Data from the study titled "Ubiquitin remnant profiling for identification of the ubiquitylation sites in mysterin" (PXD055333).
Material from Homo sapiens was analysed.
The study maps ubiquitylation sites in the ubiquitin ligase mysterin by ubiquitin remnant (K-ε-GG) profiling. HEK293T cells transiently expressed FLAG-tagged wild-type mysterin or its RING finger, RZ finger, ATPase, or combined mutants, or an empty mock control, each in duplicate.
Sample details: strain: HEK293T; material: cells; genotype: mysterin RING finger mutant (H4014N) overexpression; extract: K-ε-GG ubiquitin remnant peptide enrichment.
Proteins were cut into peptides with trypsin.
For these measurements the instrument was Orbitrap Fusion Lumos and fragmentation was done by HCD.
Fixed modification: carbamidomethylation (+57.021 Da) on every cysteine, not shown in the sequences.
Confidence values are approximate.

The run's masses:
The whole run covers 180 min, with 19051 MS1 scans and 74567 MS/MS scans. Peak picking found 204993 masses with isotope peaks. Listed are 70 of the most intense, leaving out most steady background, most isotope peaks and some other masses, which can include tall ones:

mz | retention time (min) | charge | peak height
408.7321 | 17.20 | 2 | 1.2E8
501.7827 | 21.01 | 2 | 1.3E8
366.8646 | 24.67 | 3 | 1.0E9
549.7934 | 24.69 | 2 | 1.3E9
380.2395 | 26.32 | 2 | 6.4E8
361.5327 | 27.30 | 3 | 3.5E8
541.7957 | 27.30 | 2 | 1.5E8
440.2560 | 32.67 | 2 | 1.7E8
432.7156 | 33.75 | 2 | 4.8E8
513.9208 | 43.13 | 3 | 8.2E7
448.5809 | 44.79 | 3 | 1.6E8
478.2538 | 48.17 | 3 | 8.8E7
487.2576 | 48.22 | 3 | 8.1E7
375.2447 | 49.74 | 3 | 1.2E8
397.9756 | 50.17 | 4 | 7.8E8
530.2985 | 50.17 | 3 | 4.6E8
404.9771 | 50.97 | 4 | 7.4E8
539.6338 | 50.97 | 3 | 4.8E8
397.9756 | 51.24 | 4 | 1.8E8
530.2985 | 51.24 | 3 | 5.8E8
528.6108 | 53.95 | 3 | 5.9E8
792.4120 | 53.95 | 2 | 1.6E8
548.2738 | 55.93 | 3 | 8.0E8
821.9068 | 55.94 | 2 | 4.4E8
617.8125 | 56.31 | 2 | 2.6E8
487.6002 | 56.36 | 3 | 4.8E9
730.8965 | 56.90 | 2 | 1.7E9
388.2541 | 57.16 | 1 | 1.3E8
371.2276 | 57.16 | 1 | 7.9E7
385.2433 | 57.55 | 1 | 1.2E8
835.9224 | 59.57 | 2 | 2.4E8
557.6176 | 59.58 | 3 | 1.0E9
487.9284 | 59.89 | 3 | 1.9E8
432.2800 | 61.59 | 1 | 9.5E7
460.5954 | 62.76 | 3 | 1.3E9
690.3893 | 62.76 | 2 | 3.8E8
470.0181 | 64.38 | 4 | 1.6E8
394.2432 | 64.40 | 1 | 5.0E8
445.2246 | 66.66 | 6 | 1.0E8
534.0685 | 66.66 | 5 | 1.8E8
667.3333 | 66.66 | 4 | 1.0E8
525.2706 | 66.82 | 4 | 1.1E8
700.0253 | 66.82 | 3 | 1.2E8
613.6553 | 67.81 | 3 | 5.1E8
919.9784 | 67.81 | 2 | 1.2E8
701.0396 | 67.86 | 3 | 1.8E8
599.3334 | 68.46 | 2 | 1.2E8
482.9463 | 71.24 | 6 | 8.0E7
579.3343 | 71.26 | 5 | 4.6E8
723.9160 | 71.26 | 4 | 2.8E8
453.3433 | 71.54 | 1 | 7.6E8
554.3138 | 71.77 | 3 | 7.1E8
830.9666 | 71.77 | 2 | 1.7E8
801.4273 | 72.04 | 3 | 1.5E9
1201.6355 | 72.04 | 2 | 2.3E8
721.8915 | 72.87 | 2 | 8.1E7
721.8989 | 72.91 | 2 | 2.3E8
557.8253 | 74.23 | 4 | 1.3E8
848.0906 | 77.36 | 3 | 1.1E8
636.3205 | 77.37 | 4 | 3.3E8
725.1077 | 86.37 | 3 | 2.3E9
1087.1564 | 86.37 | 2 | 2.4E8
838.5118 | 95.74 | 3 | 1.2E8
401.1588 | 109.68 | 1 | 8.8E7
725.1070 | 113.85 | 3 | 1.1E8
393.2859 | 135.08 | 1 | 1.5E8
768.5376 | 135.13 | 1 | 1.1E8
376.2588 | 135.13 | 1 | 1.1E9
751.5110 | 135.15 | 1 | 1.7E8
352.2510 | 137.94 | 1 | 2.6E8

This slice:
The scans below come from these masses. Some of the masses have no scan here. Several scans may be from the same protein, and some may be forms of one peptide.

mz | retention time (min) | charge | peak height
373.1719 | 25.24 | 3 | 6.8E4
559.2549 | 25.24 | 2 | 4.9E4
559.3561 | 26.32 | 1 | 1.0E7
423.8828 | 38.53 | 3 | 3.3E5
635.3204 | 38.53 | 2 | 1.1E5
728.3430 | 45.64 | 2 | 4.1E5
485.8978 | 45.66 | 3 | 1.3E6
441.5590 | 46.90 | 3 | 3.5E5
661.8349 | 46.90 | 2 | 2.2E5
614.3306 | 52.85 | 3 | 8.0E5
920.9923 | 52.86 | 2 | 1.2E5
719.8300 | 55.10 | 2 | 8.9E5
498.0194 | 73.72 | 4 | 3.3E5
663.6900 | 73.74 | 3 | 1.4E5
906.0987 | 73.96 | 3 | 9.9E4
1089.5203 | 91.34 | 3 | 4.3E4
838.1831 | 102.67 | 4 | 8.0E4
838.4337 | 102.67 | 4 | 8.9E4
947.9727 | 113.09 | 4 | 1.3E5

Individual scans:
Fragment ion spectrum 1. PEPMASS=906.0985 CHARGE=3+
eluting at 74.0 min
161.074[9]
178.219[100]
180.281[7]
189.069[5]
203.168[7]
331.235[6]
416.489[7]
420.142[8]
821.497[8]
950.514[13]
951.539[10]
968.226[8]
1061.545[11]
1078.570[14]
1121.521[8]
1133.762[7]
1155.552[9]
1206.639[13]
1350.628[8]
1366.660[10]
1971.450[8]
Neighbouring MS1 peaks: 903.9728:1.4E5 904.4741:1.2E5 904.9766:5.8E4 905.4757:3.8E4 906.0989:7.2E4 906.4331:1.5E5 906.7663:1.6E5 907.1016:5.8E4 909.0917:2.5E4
Putative peptide: GMISSSK(gg)TDDLTCQQEETFLLAK
Probability: 90%
Could also be: none close
From: Next to BRCA1 gene 1 protein (NBR1, Q14596)
Marked peaks: 331.235 = y3+; 950.514 = y8+; 1078.570 = y9+; 1206.639 = y10+; 1366.660 = y11+; 189.069 = b2+; 1350.628 = b12+; 1061.545 = y9-NH3+; 1155.552 = y19-H2O++; 161.074 = a2+

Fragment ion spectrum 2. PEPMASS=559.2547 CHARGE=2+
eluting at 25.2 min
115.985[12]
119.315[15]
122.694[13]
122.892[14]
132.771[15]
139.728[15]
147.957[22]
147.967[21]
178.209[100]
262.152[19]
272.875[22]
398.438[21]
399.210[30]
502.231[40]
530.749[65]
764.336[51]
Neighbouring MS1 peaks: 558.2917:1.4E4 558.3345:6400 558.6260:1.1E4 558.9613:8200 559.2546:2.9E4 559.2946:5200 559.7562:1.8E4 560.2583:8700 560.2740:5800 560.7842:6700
Putative peptide: (pyro)-QK(gg)SYDHSR
Probability: 90%
Could also be: none close
From: Next to BRCA1 gene 1 protein (NBR1, Q14596)
Marked peaks: 262.152 = y2+; 399.210 = y3+; 764.336 = y6+

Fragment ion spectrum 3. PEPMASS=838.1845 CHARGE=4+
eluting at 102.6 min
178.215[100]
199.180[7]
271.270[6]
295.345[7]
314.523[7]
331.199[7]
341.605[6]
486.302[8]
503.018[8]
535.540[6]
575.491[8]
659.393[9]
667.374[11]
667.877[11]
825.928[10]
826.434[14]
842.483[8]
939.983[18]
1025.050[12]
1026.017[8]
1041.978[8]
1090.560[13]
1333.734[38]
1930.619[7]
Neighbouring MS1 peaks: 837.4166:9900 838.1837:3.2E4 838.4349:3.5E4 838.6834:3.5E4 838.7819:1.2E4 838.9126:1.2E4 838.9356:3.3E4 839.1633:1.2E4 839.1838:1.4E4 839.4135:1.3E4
Putative peptide: LMEK(gg)ILQMAEGIDIGEMPSYDLVLSKPSK
Probability: 60%
Could also be: something unlisted (prob. 40%)
From: Isoform 2 of NF-kappa-B-repressing factor (NKRF, O15226-2), if the peptide is right
Marked peaks: 331.199 = y3+; 1333.734 = y12+; 667.374 = y12++; 825.928 = y15++; 939.983 = y17++; 842.483 = b6+; 667.877 = y12++ M+1; 826.434 = y15++ M+1

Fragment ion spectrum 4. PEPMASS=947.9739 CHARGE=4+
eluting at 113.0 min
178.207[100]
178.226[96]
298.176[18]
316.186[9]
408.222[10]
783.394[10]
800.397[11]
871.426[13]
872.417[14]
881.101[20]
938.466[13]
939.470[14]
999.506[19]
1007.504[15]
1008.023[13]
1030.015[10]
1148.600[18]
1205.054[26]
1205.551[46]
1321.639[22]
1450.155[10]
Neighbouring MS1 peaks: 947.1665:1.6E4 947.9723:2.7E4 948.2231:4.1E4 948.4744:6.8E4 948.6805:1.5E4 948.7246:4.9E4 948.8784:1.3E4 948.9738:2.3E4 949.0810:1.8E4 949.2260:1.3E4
Putative peptide: YLLQYQEPIPCEQLVTALCDIK(gg)QAYTQFGGK
Probability: 60%
Could also be: something unlisted (prob. 40%)
From: Proteasome subunit alpha type-4 (PSMA4, P25789), if the peptide is right
Marked peaks: 408.222 = y4+; 800.397 = y7+; 871.426 = y8+; 999.506 = y9+; 1007.504 = y17++; 881.101 = y22+++; 938.466 = b7+; 1148.600 = b9+; 939.470 = b7+ M+1

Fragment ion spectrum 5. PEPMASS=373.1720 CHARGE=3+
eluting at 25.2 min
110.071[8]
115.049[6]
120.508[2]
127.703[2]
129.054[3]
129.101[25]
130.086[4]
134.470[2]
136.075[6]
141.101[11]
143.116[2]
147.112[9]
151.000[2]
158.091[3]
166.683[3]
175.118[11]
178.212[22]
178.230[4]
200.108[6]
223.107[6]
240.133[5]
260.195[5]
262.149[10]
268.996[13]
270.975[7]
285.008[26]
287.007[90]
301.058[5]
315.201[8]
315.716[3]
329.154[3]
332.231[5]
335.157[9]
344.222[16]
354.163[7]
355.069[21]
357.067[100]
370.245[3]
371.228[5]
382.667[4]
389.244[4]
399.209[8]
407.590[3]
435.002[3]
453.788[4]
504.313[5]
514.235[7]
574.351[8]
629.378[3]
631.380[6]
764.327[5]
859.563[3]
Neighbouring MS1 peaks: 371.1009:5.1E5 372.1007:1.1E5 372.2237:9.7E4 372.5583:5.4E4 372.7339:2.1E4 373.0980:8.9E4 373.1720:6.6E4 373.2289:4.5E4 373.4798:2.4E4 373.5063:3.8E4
Same neutral mass as scan 2, at another charge and at about the same time. Shared peaks include scan 2's y2+, y3+ and y6+.
Putative peptide: (pyro)-QK(gg)SYDHSR
Probability: 90%
Could also be: none close
From: Next to BRCA1 gene 1 protein (NBR1, Q14596)
Marked peaks: 175.118 = y1+; 262.149 = y2+; 399.209 = y3+; 200.108 = y3++; 514.235 = y4+; 764.327 = y6+; 382.667 = y6++; 158.091 = y1-NH3+; 110.071 = imm(H); 136.075 = imm(Y)

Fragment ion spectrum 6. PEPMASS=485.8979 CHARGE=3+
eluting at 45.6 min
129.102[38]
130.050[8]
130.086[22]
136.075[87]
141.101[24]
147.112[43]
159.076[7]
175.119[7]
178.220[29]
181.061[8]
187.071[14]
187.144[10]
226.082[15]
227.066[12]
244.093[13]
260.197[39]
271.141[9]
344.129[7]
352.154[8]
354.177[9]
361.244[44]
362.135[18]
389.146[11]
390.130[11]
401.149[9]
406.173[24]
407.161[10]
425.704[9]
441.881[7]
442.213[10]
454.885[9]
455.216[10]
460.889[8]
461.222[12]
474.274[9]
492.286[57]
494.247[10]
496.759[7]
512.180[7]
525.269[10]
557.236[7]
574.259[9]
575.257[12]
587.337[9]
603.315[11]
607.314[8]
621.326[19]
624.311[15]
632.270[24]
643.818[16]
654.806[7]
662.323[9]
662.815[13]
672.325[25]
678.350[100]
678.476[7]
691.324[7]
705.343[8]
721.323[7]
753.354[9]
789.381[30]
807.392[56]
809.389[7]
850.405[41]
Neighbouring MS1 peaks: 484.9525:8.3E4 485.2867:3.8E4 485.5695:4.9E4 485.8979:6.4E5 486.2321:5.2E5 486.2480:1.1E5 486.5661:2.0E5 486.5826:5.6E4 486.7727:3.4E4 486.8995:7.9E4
Putative peptide: QDYK(gg)EGEMTLK
Probability: 99%
Could also be: none close
From: Proteasome subunit alpha type-4 (PSMA4, P25789)
Marked peaks: 147.112 = y1+; 260.197 = y2+; 361.244 = y3+; 492.286 = y4+; 621.326 = y5+; 678.350 = y6+; 807.392 = y7+; 525.269 = y8++; 244.093 = b2+; 407.161 = b3+; 129.102 = y1-H2O+; 130.086 = y1-NH3+; 474.274 = y4-H2O+; 603.315 = y5-H2O+; 789.381 = y7-H2O+; 226.082 = b2-H2O+; 227.066 = b2-NH3+; 389.146 = b3-H2O+; 390.130 = b3-NH3+; 632.270 = b4-NH3+; 159.076 = int. EG-CO; 187.071 = int. EG; 136.075 = imm(Y)

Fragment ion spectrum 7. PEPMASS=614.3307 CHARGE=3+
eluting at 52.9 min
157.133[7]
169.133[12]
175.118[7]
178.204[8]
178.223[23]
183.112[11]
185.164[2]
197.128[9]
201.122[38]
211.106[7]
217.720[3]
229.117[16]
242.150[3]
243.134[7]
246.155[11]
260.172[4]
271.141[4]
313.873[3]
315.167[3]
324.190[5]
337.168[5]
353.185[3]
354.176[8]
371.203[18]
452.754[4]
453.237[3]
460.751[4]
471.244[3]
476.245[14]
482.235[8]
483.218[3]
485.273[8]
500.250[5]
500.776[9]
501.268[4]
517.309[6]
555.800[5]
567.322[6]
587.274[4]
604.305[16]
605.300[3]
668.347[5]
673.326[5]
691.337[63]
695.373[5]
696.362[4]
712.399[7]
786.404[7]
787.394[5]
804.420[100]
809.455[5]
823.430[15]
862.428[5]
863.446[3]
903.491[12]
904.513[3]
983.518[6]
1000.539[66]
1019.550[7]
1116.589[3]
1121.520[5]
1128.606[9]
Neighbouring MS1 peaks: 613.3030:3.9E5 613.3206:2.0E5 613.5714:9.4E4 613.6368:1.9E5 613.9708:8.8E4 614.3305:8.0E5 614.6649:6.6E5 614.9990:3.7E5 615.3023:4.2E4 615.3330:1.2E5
Putative peptide: EVLEK(gg)QPVLSQTEAR
Probability: 99%
Could also be: none close
From: Proteasome subunit beta type-4 (PSMB4, P28070)
Marked peaks: 175.118 = y1+; 246.155 = y2+; 476.245 = y4+; 604.305 = y5+; 691.337 = y6+; 804.420 = y7+; 903.491 = y8+; 1000.539 = y9+; 500.776 = y9++; 1128.606 = y10+; 229.117 = b2+; 471.244 = b4+; 587.274 = y5-NH3+; 673.326 = y6-H2O+; 337.168 = y6-H2O++; 786.404 = y7-H2O+; 787.394 = y7-NH3+; 983.518 = y9-NH3+; 555.800 = y10-H2O++; 211.106 = b2-H2O+; 324.190 = b3-H2O+; 453.237 = b4-H2O+; 695.373 = b5-H2O+; 696.362 = b5-NH3+; 823.430 = b6-H2O+; 1019.550 = b8-H2O+; 201.122 = a2+; 169.133 = int. PV-CO; 197.128 = int. PV; 243.134 = int. LE; 371.203 = int. K(gg)Q; 485.273 = int. LEK(gg); 567.322 = int. K(gg)QPV

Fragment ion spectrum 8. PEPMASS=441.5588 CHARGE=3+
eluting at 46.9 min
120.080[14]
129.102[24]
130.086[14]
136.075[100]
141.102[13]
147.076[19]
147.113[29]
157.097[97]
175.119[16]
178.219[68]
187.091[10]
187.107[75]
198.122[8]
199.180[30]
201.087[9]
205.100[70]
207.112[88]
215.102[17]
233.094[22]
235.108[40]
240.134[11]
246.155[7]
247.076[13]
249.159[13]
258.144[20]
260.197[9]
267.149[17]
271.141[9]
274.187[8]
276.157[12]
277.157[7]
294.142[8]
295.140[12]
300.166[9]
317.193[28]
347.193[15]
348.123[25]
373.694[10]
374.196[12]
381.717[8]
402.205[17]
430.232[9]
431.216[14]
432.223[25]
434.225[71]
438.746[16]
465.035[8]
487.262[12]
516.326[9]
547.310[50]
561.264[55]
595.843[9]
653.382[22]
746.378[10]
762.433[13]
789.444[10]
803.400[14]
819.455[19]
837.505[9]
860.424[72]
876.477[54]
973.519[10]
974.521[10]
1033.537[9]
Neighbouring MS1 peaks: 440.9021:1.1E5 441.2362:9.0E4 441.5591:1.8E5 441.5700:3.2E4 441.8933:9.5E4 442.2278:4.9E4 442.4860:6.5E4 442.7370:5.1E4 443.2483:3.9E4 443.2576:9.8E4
Putative peptide: TMDVSK(gg)LSAEK
Probability: 99%
Could also be: none close
From: Proteasome subunit alpha type-4 (PSMA4, P25789)
Marked peaks: 147.113 = y1+; 276.157 = y2+; 347.193 = y3+; 434.225 = y4+; 547.310 = y5+; 789.444 = y6+; 876.477 = y7+; 438.746 = y7++; 233.094 = b2+; 348.123 = b3+; 129.102 = y1-H2O+; 130.086 = y1-NH3+; 258.144 = y2-H2O+; 430.232 = y7-NH3++; 205.100 = a2+

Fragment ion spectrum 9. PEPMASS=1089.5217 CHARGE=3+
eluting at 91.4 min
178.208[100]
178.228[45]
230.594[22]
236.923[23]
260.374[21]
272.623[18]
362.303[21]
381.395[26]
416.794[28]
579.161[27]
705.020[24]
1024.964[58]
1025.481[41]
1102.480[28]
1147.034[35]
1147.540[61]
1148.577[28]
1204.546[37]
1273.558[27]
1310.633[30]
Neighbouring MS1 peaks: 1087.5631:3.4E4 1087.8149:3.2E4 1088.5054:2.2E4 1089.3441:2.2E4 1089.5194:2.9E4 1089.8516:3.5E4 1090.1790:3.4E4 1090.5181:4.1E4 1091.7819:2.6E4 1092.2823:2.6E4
Putative peptide: VWCSIIVDPFPSEESPDNIEKGMISSSK(gg) via the M+1 peak
Probability: 50%
Could also be: something unlisted (prob. 50%)
From: Next to BRCA1 gene 1 protein (NBR1, Q14596), if the peptide is right
Marked peaks: 1024.964 = y18++; 1147.034 = y20++; 1204.546 = y21++; 1310.633 = y23++; 1147.540 = y20++ M+1

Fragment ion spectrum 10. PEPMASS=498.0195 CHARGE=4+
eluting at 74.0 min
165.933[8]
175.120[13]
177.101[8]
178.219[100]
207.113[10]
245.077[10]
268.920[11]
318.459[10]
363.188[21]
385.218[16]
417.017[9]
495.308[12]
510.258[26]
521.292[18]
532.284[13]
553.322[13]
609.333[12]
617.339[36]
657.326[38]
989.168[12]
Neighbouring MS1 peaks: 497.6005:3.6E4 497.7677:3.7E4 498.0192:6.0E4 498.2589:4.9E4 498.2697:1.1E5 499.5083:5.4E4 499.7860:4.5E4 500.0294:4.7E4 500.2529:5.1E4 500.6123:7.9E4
Putative peptide: RNIHK(gg)LLDEVFFSEK
Probability: 90%
Could also be: none close
From: Proteasome subunit alpha type-4 (PSMA4, P25789)
Marked peaks: 363.188 = y3+; 510.258 = y4+; 657.326 = y5+; 521.292 = b4+; 495.308 = b7++; 617.339 = b9++

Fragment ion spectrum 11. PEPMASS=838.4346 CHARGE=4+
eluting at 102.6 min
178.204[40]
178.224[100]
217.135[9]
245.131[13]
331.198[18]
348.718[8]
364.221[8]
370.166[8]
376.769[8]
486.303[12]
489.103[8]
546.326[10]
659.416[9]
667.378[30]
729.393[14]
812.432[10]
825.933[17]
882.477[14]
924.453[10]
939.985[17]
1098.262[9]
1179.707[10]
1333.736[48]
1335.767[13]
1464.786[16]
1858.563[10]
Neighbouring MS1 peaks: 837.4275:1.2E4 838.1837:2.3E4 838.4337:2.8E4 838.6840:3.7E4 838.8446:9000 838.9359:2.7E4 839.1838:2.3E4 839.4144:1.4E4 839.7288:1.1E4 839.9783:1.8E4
Putative peptide: LMEK(gg)ILQMAEGIDIGEMPSYDLVLSKPSK via the M+1 peak
Probability: 90%
Could also be: none close
From: Isoform 2 of NF-kappa-B-repressing factor (NKRF, O15226-2)
Marked peaks: 331.198 = y3+; 546.326 = y5+; 659.416 = y6+; 1333.736 = y12+; 667.378 = y12++; 1464.786 = y13+; 825.933 = y15++; 882.477 = y16++; 939.985 = y17++; 245.131 = b2+; 729.393 = b5+; 217.135 = a2+

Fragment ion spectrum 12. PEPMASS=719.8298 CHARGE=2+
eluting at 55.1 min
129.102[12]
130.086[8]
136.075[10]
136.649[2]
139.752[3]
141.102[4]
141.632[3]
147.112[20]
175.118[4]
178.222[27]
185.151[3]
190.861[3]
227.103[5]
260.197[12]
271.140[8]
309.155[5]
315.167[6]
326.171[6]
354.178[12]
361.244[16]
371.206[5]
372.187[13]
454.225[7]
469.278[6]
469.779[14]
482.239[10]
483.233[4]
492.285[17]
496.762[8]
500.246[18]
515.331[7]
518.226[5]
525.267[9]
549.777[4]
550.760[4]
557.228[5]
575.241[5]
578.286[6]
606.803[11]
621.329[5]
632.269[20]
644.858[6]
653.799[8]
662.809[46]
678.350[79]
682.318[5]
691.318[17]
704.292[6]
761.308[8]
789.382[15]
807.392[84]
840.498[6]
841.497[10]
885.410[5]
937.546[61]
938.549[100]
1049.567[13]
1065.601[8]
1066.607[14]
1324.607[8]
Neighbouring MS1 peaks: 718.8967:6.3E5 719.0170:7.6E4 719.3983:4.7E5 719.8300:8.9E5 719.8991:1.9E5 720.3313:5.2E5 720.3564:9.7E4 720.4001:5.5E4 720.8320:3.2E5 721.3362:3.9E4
Against scan 6, this peptide measures about 17.03 Da lighter. Recurring here: scan 6's y1+, y2+, y3+, y4+, y5+, y6+, y7+ and y8++.
Putative peptide: (pyro)-QDYK(gg)EGEMTLK
Probability: 99%
Could also be: none close
From: Proteasome subunit alpha type-4 (PSMA4, P25789)
Marked peaks: 147.112 = y1+; 260.197 = y2+; 361.244 = y3+; 492.285 = y4+; 621.329 = y5+; 678.350 = y6+; 807.392 = y7+; 525.267 = y8++; 606.803 = y9++; 632.269 = b4+; 761.308 = b5+; 129.102 = y1-H2O+; 130.086 = y1-NH3+; 789.382 = y7-H2O+; 136.075 = imm(Y)

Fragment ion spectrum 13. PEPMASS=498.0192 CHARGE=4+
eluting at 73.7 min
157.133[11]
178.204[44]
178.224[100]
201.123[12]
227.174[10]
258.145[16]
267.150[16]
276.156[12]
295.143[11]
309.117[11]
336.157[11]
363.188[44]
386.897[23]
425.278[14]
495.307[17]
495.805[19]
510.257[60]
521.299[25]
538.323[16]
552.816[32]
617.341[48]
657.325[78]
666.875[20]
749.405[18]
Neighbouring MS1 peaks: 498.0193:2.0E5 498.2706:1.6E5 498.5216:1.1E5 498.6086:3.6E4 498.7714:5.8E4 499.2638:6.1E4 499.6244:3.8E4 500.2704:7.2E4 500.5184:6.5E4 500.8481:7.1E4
Same precursor as scan 10 and at about the same time. The peaks in common include scan 10's b4+, b7++, b9++, y3+, y4+ and y5+.
Putative peptide: RNIHK(gg)LLDEVFFSEK
Probability: 99%
Could also be: none close
From: Proteasome subunit alpha type-4 (PSMA4, P25789)
Marked peaks: 276.156 = y2+; 363.188 = y3+; 510.257 = y4+; 657.325 = y5+; 521.299 = b4+; 495.307 = b7++; 552.816 = b8++; 617.341 = b9++; 666.875 = b10++; 258.145 = y2-H2O+; 227.174 = int. LL; 267.150 = int. FF-CO; 295.143 = int. FF; 495.805 = b7++ M+1

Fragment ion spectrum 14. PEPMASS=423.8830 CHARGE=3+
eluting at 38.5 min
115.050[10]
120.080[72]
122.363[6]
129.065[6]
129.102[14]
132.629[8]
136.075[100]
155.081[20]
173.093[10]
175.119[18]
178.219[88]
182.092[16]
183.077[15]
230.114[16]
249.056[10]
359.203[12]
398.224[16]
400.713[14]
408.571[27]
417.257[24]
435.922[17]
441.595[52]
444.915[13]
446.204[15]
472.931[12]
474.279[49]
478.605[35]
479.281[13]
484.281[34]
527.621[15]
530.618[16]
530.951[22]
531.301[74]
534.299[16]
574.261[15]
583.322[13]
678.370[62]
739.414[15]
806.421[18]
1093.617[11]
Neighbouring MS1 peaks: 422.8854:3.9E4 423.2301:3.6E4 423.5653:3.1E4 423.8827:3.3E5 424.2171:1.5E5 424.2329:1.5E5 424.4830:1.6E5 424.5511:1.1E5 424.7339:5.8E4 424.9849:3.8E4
Putative peptide: QAYTQFGGK(gg)R
Probability: 99%
Could also be: none close
From: Proteasome subunit alpha type-4 (PSMA4, P25789)
Marked peaks: 175.119 = y1+; 417.257 = y2+; 474.279 = y3+; 531.301 = y4+; 678.370 = y5+; 806.421 = y6+; 182.092 = b2-H2O+; 183.077 = b2-NH3+; 446.204 = b4-H2O+; 574.261 = b5-H2O+; 115.050 = int. GG; 230.114 = int. TQ; 120.080 = imm(F); 136.075 = imm(Y)

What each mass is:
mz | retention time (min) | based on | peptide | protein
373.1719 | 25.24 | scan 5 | (pyro)-QK(gg)SYDHSR | NBR1
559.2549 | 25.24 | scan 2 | (pyro)-QK(gg)SYDHSR | NBR1
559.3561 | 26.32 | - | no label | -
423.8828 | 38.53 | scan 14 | QAYTQFGGK(gg)R | PSMA4
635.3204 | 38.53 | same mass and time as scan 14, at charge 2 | QAYTQFGGK(gg)R | PSMA4
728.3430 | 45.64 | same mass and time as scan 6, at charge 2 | QDYK(gg)EGEMTLK | PSMA4
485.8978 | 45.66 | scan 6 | QDYK(gg)EGEMTLK | PSMA4
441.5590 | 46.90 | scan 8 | TMDVSK(gg)LSAEK | PSMA4
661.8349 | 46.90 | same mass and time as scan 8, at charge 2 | TMDVSK(gg)LSAEK | PSMA4
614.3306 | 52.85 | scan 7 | EVLEK(gg)QPVLSQTEAR | PSMB4
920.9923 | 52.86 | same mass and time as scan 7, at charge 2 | EVLEK(gg)QPVLSQTEAR | PSMB4
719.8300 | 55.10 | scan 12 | (pyro)-QDYK(gg)EGEMTLK | PSMA4
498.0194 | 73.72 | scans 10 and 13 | RNIHK(gg)LLDEVFFSEK | PSMA4
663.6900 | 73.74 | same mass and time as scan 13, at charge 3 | RNIHK(gg)LLDEVFFSEK | PSMA4
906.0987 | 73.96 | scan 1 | GMISSSK(gg)TDDLTCQQEETFLLAK | NBR1
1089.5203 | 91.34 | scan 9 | VWCSIIVDPFPSEESPDNIEKGMISSSK(gg) via the M+1 peak (only a guess) | NBR1, if the peptide is right
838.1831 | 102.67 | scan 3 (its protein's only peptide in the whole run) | LMEK(gg)ILQMAEGIDIGEMPSYDLVLSKPSK (uncertain) | NKRF, if the peptide is right (rests on one peptide)
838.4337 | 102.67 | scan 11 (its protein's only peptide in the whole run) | LMEK(gg)ILQMAEGIDIGEMPSYDLVLSKPSK via the M+1 peak | NKRF (rests on one peptide)
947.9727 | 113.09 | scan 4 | YLLQYQEPIPCEQLVTALCDIK(gg)QAYTQFGGK (uncertain) | PSMA4, if the peptide is right

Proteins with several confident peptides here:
- Scans 1, 2 and 5: 2 peptides of Next to BRCA1 gene 1 protein (NBR1, Q14596). These scans cover residues 493-515 and 867-874 of its 966 residues. Scan 9 may belong here too.
- Scans 6, 8, 10, 12, 13 and 14: 4 peptides of Proteasome subunit alpha type-4 (PSMA4, P25789). These scans cover residues 50-64, 119-128, 177-187 and 200-210 of its 261 residues. Scan 4 may belong here too.